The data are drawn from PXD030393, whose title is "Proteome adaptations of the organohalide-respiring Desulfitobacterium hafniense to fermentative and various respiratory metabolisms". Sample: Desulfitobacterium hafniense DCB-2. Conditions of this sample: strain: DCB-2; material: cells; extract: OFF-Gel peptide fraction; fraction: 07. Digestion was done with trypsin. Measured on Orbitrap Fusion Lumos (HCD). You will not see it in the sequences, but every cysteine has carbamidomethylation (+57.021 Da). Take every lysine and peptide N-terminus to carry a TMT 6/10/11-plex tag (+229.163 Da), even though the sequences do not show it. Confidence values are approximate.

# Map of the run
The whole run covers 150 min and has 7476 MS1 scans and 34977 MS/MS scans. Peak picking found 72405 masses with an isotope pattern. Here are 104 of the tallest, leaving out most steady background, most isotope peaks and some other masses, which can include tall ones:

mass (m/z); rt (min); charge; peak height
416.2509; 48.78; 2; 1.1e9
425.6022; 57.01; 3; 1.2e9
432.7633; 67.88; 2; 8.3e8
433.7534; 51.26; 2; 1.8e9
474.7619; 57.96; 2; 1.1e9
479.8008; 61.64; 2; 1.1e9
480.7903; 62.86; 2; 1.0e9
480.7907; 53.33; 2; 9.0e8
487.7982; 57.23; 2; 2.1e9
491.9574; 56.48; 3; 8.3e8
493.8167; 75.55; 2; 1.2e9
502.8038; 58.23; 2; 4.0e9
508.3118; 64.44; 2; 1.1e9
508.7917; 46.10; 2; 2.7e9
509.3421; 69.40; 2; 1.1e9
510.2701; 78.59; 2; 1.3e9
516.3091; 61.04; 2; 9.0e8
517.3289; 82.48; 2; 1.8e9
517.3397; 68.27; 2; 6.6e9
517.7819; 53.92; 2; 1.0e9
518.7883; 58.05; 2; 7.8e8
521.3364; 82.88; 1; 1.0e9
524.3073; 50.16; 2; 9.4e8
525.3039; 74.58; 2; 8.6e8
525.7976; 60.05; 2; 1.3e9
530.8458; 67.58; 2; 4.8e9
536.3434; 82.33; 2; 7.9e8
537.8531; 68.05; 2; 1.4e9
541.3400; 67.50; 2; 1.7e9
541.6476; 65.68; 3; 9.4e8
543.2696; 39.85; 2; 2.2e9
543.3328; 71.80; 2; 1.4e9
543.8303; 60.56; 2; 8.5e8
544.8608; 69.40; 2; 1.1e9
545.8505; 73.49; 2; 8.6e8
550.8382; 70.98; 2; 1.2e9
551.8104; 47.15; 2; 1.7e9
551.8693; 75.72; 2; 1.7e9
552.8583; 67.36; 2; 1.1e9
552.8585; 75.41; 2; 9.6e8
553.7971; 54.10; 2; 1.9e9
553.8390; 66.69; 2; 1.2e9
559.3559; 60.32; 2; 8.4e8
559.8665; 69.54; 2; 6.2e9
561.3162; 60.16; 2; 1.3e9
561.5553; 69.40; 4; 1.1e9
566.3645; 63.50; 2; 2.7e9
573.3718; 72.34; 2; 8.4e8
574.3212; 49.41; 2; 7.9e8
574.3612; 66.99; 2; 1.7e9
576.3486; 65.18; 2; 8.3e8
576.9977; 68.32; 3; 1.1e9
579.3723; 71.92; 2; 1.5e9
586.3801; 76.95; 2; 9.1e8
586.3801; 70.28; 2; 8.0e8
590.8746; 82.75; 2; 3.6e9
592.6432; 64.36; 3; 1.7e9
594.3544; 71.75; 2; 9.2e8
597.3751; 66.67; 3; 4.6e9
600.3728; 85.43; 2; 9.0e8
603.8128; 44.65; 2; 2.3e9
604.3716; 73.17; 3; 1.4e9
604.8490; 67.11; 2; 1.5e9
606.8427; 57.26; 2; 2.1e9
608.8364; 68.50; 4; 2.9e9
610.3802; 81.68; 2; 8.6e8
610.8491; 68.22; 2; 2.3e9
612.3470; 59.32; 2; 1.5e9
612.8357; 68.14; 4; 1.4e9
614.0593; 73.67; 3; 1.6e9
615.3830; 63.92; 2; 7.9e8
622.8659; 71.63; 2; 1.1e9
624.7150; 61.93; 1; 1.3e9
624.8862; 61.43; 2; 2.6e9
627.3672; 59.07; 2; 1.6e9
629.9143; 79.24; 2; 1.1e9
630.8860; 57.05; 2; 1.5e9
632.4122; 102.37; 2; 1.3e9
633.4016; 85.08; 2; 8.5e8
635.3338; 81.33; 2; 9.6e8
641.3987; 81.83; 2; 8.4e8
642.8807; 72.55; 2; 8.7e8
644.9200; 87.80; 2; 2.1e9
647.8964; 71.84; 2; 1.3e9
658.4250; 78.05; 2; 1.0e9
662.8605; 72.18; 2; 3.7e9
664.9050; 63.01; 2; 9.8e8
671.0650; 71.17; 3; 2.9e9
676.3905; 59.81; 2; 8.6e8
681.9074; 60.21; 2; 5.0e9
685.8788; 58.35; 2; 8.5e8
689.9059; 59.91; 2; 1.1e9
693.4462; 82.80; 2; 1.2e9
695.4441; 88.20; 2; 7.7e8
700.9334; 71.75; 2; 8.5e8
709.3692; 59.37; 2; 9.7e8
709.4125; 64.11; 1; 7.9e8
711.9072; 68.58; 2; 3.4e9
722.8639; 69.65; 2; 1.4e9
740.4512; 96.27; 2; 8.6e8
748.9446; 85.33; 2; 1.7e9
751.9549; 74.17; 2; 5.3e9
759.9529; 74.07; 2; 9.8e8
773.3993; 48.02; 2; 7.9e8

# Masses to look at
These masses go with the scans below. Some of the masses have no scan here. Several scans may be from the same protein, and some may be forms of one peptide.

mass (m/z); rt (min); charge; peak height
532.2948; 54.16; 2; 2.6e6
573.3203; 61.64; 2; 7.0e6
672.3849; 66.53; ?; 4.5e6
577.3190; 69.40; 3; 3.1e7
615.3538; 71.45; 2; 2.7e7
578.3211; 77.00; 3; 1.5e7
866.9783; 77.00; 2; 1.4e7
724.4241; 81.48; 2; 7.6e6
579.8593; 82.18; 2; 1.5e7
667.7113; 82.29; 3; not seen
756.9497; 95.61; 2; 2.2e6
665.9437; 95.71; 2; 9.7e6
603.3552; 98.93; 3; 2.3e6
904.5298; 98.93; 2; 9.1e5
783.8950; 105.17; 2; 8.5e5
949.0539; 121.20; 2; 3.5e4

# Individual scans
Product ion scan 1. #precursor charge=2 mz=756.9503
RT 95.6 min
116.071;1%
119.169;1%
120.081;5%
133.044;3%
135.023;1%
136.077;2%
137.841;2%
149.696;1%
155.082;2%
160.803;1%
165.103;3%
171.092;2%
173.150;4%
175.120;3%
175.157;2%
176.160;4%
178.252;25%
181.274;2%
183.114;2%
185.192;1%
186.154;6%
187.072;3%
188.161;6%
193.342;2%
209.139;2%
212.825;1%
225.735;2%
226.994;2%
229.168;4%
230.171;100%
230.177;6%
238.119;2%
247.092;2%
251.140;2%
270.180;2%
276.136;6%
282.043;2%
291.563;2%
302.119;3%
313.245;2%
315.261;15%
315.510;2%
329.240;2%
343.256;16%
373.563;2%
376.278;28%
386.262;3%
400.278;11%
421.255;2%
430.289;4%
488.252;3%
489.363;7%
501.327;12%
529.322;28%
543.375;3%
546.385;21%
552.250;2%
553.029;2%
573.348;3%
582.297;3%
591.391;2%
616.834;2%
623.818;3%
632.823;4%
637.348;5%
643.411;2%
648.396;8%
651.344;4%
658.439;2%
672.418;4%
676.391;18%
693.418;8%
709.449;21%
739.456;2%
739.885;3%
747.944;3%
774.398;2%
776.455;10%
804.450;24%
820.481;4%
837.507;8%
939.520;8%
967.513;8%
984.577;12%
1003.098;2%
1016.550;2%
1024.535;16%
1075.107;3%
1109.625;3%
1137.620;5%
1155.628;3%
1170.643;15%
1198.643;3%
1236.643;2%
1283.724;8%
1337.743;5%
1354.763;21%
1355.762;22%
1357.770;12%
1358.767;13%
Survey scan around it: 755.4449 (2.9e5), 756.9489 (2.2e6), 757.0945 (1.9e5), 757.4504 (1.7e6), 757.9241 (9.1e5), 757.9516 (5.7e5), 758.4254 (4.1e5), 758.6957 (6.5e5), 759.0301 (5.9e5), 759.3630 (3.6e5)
Putative peptide: LGEFQYGLK
Probability correct: 99%
Explained peaks: 376.278 -> y1, 489.363 -> y2, 546.385 -> y3, 709.449 -> y4, 837.507 -> y5, 984.577 -> y6, 1170.643 -> y8, 343.256 -> b1, 400.278 -> b2, 529.322 -> b3, 676.391 -> b4, 804.450 -> b5, 967.513 -> b6, 1024.535 -> b7, 1137.620 -> b8, 820.481 -> y5-NH3, 315.261 -> a1, 501.327 -> a3, 648.396 -> a4, 776.455 -> a5, 939.520 -> a6, 1109.625 -> a8, 747.944 -> prec-H2O 2+, 120.081 -> imm. F, 136.077 -> imm. Y, 230.171 -> tag ion

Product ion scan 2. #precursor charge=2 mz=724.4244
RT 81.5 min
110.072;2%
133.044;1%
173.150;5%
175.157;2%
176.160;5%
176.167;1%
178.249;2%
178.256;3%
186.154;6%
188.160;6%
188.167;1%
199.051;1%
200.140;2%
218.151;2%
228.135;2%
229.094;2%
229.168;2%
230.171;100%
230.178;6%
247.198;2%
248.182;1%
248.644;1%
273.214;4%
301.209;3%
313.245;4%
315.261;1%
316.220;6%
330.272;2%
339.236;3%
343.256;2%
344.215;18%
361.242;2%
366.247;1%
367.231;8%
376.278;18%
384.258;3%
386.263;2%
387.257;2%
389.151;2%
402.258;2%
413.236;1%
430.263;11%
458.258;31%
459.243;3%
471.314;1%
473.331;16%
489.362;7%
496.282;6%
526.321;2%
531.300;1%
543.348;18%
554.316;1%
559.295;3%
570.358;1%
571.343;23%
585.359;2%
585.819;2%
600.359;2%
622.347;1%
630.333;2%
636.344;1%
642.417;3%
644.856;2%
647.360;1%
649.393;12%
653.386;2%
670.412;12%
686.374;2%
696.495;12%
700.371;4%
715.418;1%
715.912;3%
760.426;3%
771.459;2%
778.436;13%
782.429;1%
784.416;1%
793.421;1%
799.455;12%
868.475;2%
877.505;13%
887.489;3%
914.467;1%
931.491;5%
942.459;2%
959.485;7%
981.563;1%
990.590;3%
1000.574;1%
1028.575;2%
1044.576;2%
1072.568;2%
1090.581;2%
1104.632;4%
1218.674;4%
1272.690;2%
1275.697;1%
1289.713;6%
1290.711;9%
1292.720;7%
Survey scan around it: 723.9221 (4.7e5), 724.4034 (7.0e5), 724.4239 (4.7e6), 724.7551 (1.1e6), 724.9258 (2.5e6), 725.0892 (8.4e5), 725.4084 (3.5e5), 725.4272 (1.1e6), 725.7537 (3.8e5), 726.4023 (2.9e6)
Putative peptide: NNIVECLK
Probability correct: 99%
Explained peaks: 376.278 -> y1, 489.362 -> y2, 649.393 -> y3, 778.436 -> y4, 877.505 -> y5, 990.590 -> y6, 1104.632 -> y7, 344.215 -> b1, 458.258 -> b2, 571.343 -> b3, 670.412 -> b4, 799.455 -> b5, 959.485 -> b6, 1072.568 -> b7, 760.426 -> y4-H2O, 554.316 -> b3-NH3, 653.386 -> b4-NH3, 782.429 -> b5-NH3, 942.459 -> b6-NH3, 316.220 -> a1, 430.263 -> a2, 543.348 -> a3, 642.417 -> a4, 771.459 -> a5, 931.491 -> a6, 1044.576 -> a7, 715.418 -> prec-H2O 2+, 715.912 -> prec-NH3 2+, 200.140 -> NI-CO internal, 228.135 -> NI internal, 389.151 -> VEC internal, 133.044 -> imm. C(cam), 230.171 -> tag ion

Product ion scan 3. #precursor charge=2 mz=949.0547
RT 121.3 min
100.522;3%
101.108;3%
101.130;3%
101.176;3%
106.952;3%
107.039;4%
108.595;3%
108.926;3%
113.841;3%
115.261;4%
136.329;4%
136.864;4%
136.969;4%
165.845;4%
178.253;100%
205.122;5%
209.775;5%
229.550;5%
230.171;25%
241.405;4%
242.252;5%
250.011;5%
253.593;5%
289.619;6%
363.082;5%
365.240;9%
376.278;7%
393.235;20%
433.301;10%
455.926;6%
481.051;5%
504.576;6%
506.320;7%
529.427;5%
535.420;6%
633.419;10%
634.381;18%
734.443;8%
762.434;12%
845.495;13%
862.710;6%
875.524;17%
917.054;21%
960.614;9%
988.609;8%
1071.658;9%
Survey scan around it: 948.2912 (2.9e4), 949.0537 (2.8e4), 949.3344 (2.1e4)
Putative peptide: YLQQLIM(+15.99)ESLGK
Probability correct: 99%
Explained peaks: 376.278 -> y1, 433.301 -> y2, 633.419 -> y4, 393.235 -> b1, 506.320 -> b2, 634.381 -> b3, 762.434 -> b4, 875.524 -> b5, 988.609 -> b6, 845.495 -> y6-CH4SO, 365.240 -> a1, 734.443 -> a4, 960.614 -> a6, 917.054 -> prec-CH4SO 2+, 230.171 -> tag ion

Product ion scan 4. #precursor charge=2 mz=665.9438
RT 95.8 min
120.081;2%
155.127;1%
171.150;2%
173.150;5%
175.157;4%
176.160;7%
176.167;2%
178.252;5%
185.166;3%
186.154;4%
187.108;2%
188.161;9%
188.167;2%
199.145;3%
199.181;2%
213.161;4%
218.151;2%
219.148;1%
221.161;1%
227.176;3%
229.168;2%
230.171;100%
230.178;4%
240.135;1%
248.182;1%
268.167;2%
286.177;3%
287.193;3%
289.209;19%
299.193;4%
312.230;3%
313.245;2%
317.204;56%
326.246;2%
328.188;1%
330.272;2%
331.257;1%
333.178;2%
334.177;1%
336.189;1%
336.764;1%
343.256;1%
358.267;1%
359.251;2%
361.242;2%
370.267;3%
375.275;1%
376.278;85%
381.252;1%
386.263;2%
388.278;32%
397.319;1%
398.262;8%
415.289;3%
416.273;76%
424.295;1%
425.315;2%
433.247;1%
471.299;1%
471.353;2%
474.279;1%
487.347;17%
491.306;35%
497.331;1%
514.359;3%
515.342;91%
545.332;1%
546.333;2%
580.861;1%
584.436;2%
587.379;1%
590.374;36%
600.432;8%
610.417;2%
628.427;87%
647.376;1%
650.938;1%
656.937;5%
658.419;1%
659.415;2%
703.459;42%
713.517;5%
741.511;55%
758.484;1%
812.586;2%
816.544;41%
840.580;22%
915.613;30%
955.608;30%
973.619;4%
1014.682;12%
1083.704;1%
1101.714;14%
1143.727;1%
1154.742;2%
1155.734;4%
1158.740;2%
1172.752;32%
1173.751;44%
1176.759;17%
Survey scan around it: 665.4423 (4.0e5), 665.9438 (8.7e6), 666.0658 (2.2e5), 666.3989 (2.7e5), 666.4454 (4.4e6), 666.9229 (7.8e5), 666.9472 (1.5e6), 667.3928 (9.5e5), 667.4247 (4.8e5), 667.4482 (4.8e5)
Putative peptide: SVVLLVDK
Probability correct: 99%
Explained peaks: 376.278 -> y1, 491.306 -> y2, 590.374 -> y3, 703.459 -> y4, 816.544 -> y5, 915.613 -> y6, 1014.682 -> y7, 317.204 -> b1, 416.273 -> b2, 515.342 -> b3, 628.427 -> b4, 741.511 -> b5, 840.580 -> b6, 955.608 -> b7, 358.267 -> y1-H2O, 359.251 -> y1-NH3, 474.279 -> y2-NH3, 398.262 -> b2-H2O, 497.331 -> b3-H2O, 610.417 -> b4-H2O, 289.209 -> a1, 388.278 -> a2, 487.347 -> a3, 600.432 -> a4, 713.517 -> a5, 812.586 -> a6, 656.937 -> prec-H2O 2+, 171.150 -> VV-CO internal, 185.166 -> VL-CO internal, 199.145 -> VV internal, 199.181 -> LL-CO internal, 213.161 -> VL internal, 227.176 -> LL internal, 312.230 -> VVL internal, 326.246 -> VLL internal, 328.188 -> LVD internal, 425.315 -> VVLL internal, 230.171 -> tag ion

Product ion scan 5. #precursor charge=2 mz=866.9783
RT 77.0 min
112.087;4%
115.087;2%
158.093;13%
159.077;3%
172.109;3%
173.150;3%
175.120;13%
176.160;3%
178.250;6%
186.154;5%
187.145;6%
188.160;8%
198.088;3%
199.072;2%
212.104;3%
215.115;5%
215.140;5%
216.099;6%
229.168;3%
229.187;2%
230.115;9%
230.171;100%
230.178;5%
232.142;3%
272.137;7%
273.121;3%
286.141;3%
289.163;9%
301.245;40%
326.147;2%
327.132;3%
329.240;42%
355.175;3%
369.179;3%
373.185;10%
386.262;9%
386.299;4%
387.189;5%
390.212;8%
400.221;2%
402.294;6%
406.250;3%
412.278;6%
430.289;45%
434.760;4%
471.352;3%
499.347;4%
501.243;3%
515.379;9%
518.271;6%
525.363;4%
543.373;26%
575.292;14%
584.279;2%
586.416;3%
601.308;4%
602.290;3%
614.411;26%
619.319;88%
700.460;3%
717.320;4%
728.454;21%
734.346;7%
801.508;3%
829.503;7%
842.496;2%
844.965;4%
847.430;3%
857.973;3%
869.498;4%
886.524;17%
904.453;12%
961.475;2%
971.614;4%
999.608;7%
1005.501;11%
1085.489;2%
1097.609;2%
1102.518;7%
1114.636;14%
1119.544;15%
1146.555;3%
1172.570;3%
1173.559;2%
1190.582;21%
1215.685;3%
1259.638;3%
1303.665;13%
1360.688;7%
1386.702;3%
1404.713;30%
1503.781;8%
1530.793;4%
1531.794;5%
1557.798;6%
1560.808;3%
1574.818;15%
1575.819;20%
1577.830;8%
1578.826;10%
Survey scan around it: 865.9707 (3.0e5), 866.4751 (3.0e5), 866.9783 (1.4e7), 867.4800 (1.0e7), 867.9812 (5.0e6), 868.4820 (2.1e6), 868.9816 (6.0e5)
Putative peptide: VTLANTGLDTQTGGR
Probability correct: 99%
Explained peaks: 175.120 -> y1, 232.142 -> y2, 289.163 -> y3, 390.212 -> y4, 518.271 -> y5, 619.319 -> y6, 734.346 -> y7, 847.430 -> y8, 904.453 -> y9, 1005.501 -> y10, 1119.544 -> y11, 1190.582 -> y12, 1303.665 -> y13, 1404.713 -> y14, 329.240 -> b1, 430.289 -> b2, 543.373 -> b3, 614.411 -> b4, 728.454 -> b5, 829.503 -> b6, 886.524 -> b7, 999.608 -> b8, 1114.636 -> b9, 1215.685 -> b10, 158.093 -> y1-NH3, 215.115 -> y2-NH3, 272.137 -> y3-NH3, 373.185 -> y4-NH3, 501.243 -> y5-NH3, 601.308 -> y6-H2O, 602.290 -> y6-NH3, 717.320 -> y7-NH3, 1102.518 -> y11-NH3, 1172.570 -> y12-H2O, 1173.559 -> y12-NH3, 1386.702 -> y14-H2O, 412.278 -> b2-H2O, 525.363 -> b3-H2O, 869.498 -> b7-NH3, 1097.609 -> b9-NH3, 301.245 -> a1, 402.294 -> a2, 515.379 -> a3, 586.416 -> a4, 700.460 -> a5, 801.508 -> a6, 971.614 -> a8, 857.973 -> prec-H2O 2+, 159.077 -> TG internal, 187.145 -> TL-CO internal, 198.088 -> NT-H2O internal, 212.104 -> TQ-H2O internal, 215.140 -> TL internal, 216.099 -> NT internal, 230.115 -> TQ internal, 273.121 -> NTG internal, 286.141 -> GLD internal, 387.189 -> TGLD internal, 400.221 -> TLAN internal, 112.087 -> imm. R-NH3, 230.171 -> tag ion

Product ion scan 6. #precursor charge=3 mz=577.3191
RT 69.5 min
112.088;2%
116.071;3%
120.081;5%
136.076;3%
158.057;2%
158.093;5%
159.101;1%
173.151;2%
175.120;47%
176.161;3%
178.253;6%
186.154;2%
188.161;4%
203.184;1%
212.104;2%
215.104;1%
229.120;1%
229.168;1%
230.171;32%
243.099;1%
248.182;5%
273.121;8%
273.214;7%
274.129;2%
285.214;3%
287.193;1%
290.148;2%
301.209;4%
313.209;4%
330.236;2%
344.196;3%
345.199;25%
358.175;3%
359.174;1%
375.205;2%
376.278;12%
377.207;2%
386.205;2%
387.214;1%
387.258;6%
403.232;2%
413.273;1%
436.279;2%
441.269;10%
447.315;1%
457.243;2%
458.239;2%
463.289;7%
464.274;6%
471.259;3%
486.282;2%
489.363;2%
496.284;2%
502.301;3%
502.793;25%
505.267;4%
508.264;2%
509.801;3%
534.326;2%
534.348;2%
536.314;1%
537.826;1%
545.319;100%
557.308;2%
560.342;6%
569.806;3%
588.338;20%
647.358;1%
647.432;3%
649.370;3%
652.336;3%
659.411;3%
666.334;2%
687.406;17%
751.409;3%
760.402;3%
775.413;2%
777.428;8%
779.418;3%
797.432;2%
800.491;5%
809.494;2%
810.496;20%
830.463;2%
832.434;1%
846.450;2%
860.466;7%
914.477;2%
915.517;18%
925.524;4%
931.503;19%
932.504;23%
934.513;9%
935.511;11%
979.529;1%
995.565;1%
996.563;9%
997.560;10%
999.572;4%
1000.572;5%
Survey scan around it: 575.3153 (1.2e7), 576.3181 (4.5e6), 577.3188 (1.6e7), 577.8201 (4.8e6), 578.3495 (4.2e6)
Putative peptide: unidentified

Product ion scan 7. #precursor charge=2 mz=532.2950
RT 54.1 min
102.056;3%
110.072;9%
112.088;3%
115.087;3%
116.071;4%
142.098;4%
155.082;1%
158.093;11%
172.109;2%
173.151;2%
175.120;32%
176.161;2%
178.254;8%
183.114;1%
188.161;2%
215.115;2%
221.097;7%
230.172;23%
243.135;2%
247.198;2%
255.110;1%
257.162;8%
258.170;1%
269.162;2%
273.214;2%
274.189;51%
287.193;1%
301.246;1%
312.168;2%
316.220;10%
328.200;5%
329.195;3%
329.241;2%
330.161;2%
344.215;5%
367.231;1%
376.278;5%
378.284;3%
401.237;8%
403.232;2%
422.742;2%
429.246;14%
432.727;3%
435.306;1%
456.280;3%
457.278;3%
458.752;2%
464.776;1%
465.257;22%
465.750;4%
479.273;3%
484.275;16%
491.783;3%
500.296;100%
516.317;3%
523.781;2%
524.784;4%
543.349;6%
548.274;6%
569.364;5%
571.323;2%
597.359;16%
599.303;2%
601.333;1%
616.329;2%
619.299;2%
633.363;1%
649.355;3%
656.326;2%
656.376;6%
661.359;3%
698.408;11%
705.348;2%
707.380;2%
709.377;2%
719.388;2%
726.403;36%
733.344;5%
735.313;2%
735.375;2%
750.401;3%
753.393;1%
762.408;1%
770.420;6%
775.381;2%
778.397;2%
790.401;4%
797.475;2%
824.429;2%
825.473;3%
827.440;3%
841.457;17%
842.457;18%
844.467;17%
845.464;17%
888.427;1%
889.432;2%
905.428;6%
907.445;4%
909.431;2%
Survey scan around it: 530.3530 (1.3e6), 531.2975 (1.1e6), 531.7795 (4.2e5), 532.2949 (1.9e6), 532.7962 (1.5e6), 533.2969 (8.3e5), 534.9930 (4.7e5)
Putative peptide: NGM(+15.99)LEVR
Probability correct: 99%
Explained peaks: 175.120 -> y1, 274.189 -> y2, 403.232 -> y3, 516.317 -> y4, 344.215 -> b1, 401.237 -> b2, 548.274 -> b3, 661.359 -> b4, 790.401 -> b5, 158.093 -> y1-NH3, 257.162 -> y2-NH3, 656.376 -> y6-CH4SO, 484.275 -> b3-CH4SO, 597.359 -> b4-CH4SO, 726.403 -> b5-CH4SO, 825.473 -> b6-CH4SO, 316.220 -> a1, 633.363 -> a4, 762.408 -> a5, 500.296 -> prec-CH4SO 2+, 523.781 -> prec-NH3 2+, 102.056 -> imm. E, 112.088 -> imm. R-NH3, 230.172 -> tag ion

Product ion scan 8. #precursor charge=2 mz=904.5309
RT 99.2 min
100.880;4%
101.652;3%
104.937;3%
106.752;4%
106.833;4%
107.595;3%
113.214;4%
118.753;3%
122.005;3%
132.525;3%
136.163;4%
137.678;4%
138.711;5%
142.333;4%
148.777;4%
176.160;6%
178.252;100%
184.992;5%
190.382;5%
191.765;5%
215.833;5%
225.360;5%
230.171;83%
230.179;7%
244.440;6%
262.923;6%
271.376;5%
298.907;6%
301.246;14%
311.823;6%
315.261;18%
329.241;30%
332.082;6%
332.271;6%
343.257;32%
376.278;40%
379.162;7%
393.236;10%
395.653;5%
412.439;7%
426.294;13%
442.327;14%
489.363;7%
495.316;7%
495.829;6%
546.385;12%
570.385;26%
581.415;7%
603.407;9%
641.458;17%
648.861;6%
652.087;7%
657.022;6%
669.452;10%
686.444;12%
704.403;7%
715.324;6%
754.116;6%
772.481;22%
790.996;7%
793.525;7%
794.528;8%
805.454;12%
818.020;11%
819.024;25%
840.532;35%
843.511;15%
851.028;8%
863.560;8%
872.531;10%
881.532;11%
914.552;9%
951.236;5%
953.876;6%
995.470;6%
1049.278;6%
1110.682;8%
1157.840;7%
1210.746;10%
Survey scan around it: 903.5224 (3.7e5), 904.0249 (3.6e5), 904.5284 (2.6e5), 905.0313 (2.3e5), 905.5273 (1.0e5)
Putative peptide: VLQVM(+15.99)ELM(+15.99)NLK
Probability correct: 99%
Explained peaks: 376.278 -> y1, 489.363 -> y2, 603.407 -> y3, 329.241 -> b1, 442.327 -> b2, 570.385 -> b3, 669.452 -> b4, 686.444 -> y4-CH4SO, 881.532 -> b6-CH4SO, 301.246 -> a1, 641.458 -> a4, 872.531 -> prec-CH4SO 2+, 230.171 -> tag ion

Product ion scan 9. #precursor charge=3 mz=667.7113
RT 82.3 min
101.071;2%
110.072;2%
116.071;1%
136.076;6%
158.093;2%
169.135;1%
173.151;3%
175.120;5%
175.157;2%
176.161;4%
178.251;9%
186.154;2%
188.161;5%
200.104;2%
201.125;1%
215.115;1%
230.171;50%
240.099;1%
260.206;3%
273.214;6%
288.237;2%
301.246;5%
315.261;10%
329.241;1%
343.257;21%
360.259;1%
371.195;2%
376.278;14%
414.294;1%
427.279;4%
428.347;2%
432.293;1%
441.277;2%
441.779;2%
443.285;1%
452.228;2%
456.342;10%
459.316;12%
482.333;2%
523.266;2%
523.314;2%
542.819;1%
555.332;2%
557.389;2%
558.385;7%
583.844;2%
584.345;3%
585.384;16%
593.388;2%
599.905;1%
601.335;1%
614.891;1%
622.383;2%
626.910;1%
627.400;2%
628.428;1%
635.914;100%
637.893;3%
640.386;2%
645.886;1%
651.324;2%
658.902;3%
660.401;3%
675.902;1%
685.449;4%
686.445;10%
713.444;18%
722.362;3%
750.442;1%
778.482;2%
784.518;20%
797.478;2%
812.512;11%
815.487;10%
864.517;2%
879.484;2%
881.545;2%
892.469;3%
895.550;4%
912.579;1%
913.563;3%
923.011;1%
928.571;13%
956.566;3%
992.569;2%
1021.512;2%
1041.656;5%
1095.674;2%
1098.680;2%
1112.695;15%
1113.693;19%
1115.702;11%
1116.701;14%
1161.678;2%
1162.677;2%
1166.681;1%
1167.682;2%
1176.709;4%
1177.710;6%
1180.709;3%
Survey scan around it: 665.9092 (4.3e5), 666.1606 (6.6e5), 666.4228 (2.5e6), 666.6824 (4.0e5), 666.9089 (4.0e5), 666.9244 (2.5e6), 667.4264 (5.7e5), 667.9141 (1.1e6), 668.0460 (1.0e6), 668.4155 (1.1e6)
Putative peptide: LRPVGEVEGLAQAGYGR
Probability correct: 90%
Explained peaks: 175.120 -> y1, 452.228 -> y4, 523.266 -> y5, 651.324 -> y6, 722.362 -> y7, 892.469 -> y9, 1021.512 -> y10, 343.257 -> b1, 881.545 -> b6, 441.277 -> b6 2+, 555.332 -> b8 2+, 1166.681 -> b9, 583.844 -> b9 2+, 640.386 -> b10 2+, 675.902 -> b11 2+, 158.093 -> y1-NH3, 215.115 -> y2-NH3, 482.333 -> b2-NH3, 864.517 -> b6-NH3, 315.261 -> a1, 101.071 -> imm. Q, 136.076 -> imm. Y, 230.171 -> tag ion, 441.779 -> b6 2+ isotope, 584.345 -> b9 2+ isotope

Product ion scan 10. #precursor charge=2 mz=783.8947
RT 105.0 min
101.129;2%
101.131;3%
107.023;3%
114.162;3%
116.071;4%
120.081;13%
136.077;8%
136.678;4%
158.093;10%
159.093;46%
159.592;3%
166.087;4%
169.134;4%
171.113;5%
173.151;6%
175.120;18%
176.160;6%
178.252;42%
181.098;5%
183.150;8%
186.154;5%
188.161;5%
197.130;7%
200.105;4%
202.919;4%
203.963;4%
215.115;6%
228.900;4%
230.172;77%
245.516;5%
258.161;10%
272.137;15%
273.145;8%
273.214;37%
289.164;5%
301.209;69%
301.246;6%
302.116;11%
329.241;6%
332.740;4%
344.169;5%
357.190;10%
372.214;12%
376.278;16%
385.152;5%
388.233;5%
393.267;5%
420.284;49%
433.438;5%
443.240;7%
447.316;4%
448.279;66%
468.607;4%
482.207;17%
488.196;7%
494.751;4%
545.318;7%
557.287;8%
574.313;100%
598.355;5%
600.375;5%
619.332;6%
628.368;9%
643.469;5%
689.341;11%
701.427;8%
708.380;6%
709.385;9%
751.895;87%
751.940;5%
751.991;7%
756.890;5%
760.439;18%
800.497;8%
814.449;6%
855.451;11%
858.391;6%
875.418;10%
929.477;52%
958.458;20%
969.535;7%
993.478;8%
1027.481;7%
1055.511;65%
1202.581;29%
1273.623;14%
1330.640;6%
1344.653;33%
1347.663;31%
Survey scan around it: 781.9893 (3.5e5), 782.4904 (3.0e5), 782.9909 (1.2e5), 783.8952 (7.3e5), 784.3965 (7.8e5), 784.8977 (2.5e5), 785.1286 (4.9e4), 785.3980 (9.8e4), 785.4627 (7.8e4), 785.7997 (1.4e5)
Putative peptide: AFPM(+15.99)WDWVGGR
Probability correct: 99%
Explained peaks: 175.120 -> y1, 289.164 -> y3, 388.233 -> y4, 574.313 -> y5, 689.341 -> y6, 875.418 -> y7, 301.209 -> b1, 448.279 -> b2, 993.478 -> b6, 158.093 -> y1-NH3, 215.115 -> y2-NH3, 272.137 -> y3-NH3, 557.287 -> y5-NH3, 858.391 -> y7-NH3, 958.458 -> y8-CH4SO, 1055.511 -> y9-CH4SO, 1202.581 -> y10-CH4SO, 628.368 -> b4-CH4SO, 814.449 -> b5-CH4SO, 929.477 -> b6-CH4SO, 273.214 -> a1, 420.284 -> a2, 751.895 -> prec-CH4SO 2+, 488.196 -> WDW internal, 120.081 -> imm. F, 159.093 -> imm. W, 230.172 -> tag ion

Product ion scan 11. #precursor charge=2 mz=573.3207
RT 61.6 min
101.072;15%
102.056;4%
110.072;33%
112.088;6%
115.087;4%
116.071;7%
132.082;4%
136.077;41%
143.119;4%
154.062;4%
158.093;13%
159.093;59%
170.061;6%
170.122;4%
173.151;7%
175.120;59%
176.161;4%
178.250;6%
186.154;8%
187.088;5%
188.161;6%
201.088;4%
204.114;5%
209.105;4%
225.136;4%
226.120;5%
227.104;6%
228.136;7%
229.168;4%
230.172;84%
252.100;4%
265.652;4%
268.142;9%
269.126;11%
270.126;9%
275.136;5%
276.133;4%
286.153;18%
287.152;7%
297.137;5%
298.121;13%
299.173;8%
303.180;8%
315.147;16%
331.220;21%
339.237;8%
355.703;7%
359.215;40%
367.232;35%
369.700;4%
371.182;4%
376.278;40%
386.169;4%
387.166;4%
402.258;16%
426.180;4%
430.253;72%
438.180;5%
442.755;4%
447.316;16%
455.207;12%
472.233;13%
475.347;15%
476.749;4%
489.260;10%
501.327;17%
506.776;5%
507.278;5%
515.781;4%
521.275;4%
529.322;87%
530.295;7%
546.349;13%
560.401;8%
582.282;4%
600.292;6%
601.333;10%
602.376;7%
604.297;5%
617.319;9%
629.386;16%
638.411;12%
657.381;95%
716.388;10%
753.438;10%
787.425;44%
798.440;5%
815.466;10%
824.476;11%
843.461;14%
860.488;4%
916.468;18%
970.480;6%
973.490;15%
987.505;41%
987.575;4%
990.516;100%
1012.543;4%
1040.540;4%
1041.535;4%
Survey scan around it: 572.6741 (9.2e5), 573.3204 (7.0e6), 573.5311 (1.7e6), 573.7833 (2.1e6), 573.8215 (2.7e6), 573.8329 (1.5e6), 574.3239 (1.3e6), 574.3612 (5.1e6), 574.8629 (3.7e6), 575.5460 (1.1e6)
Putative peptide: EAVQWQR
Probability correct: 99%
Explained peaks: 175.120 -> y1, 303.180 -> y2, 489.260 -> y3, 617.319 -> y4, 716.388 -> y5, 787.425 -> y6, 359.215 -> b1, 430.253 -> b2, 529.322 -> b3, 657.381 -> b4, 843.461 -> b5, 158.093 -> y1-NH3, 286.153 -> y2-NH3, 472.233 -> y3-NH3, 600.292 -> y4-NH3, 331.220 -> a1, 402.258 -> a2, 501.327 -> a3, 629.386 -> a4, 815.466 -> a5, 228.136 -> VQ internal, 287.152 -> QW-CO internal, 299.173 -> AVQ internal, 315.147 -> QW internal, 101.072 -> imm. Q, 102.056 -> imm. E, 112.088 -> imm. R-NH3, 159.093 -> imm. W, 230.172 -> tag ion

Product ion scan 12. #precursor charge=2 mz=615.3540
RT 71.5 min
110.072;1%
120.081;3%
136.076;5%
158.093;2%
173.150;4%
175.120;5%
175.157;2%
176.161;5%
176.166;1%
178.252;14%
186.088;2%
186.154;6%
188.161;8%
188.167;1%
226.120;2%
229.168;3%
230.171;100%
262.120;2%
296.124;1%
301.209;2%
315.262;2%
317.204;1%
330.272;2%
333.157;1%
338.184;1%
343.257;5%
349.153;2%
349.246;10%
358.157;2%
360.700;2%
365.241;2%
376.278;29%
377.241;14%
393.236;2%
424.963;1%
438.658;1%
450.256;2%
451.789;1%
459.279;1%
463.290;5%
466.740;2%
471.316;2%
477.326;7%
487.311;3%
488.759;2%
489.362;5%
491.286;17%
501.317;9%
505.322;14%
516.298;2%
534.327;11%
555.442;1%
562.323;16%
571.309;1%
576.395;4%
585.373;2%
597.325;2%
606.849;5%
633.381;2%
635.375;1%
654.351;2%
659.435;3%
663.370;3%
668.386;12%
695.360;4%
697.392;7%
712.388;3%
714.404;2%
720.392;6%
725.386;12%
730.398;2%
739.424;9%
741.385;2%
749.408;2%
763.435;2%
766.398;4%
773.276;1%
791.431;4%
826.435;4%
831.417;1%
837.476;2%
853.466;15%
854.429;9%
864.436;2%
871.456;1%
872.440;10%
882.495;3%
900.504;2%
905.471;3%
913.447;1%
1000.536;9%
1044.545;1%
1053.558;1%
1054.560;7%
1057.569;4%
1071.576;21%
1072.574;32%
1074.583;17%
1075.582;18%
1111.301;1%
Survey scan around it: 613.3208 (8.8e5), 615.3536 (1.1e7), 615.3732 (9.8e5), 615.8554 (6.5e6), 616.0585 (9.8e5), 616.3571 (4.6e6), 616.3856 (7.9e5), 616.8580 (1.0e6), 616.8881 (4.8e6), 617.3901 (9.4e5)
Putative peptide: YGFGAEK
Probability correct: 90%
Explained peaks: 376.278 -> y1, 505.322 -> y2, 633.381 -> y4, 837.476 -> y6, 393.236 -> b1, 450.256 -> b2, 597.325 -> b3, 654.351 -> b4, 725.386 -> b5, 854.429 -> b6, 487.311 -> y2-H2O, 365.241 -> a1, 697.392 -> a5, 826.435 -> a6, 120.081 -> imm. F, 136.076 -> imm. Y, 230.171 -> tag ion

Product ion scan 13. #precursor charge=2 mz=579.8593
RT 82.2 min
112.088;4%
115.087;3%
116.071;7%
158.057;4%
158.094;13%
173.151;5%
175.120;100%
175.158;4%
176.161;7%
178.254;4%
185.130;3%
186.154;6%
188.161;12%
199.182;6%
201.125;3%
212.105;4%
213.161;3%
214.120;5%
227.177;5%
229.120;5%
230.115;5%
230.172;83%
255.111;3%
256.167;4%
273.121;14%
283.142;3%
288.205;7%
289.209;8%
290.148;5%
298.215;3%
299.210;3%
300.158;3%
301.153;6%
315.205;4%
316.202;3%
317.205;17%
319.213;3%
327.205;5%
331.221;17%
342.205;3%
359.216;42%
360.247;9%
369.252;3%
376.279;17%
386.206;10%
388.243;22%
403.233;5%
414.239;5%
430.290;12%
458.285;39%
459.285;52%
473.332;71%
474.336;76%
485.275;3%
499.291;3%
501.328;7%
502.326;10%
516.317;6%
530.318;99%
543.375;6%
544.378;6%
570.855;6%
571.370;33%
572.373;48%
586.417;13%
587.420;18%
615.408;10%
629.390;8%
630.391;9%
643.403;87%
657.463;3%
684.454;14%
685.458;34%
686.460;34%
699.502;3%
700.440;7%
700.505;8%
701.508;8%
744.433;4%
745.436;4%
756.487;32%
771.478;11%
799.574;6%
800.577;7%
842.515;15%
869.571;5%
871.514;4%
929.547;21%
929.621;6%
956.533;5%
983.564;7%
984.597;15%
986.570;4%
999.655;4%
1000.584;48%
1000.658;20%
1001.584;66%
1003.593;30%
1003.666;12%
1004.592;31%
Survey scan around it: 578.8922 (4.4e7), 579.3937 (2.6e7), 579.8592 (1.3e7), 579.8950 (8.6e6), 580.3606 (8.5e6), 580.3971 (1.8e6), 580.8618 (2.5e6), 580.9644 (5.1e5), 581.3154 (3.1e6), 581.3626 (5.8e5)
Putative peptide: SAAAIILDR
Probability correct: 99%
Explained peaks: 175.120 -> y1, 290.148 -> y2, 403.233 -> y3, 516.317 -> y4, 315.205 -> y5 2+, 700.440 -> y6, 771.478 -> y7, 842.515 -> y8, 317.205 -> b1, 388.243 -> b2, 459.285 -> b3, 530.318 -> b4, 643.403 -> b5, 756.487 -> b6, 869.571 -> b7, 984.597 -> b8, 158.094 -> y1-NH3, 273.121 -> y2-NH3, 386.206 -> y3-NH3, 499.291 -> y4-NH3, 289.209 -> a1, 360.247 -> a2, 502.326 -> a4, 615.408 -> a5, 570.855 -> prec-H2O 2+, 214.120 -> AAA internal, 256.167 -> AAI internal, 298.215 -> AII internal, 327.205 -> AAAI internal, 342.205 -> ILD internal, 369.252 -> AAII internal, 112.088 -> imm. R-NH3, 230.172 -> tag ion

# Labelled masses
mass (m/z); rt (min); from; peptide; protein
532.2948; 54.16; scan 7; NGM(+15.99)LEVR; pgi
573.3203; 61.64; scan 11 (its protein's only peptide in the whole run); EAVQWQR; TRAP dicarboxylate transporter, DctP subunit (B8FXN3) (rests on one peptide)
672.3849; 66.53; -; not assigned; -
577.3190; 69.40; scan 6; not assigned; -
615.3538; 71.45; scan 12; YGFGAEK; DNA topoisomerase (Q24VT1)
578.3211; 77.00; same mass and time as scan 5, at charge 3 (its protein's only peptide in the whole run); VTLANTGLDTQTGGR; Glucose-1-phosphate cytidylyltransferase (B8FTV2) (rests on one peptide)
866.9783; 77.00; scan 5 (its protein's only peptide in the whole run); VTLANTGLDTQTGGR; Glucose-1-phosphate cytidylyltransferase (B8FTV2) (rests on one peptide)
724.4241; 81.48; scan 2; NNIVECLK; pgi
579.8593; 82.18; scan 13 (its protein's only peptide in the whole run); SAAAIILDR; tRNA (guanine-N(1)-)-methyltransferase C-terminal domain-containing protein (B8FRL2) (rests on one peptide)
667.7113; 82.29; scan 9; LRPVGEVEGLAQAGYGR; DNA topoisomerase (Q24VT1)
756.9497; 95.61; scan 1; LGEFQYGLK; DNA topoisomerase (Q24VT1)
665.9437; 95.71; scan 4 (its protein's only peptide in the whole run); SVVLLVDK; MazG family protein (B8FZC0) (rests on one peptide)
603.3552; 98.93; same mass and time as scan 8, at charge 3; VLQVM(+15.99)ELM(+15.99)NLK; potA
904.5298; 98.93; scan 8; VLQVM(+15.99)ELM(+15.99)NLK; potA
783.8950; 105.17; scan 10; AFPM(+15.99)WDWVGGR; pgi
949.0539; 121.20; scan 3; YLQQLIM(+15.99)ESLGK; pgi

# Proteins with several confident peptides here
- Scans 1, 9 and 12: 3 peptides of DNA topoisomerase (DSY2072, Q24VT1). These scans cover residues 75-83, 152-168 and 316-322 of its 774 residues.
- Scans 2, 3, 7 and 10: 4 peptides of Glucose-6-phosphate isomerase (pgi, B8G1G1). These scans cover residues 186-192, 228-238, 315-326 and 466-473 of its 533 residues.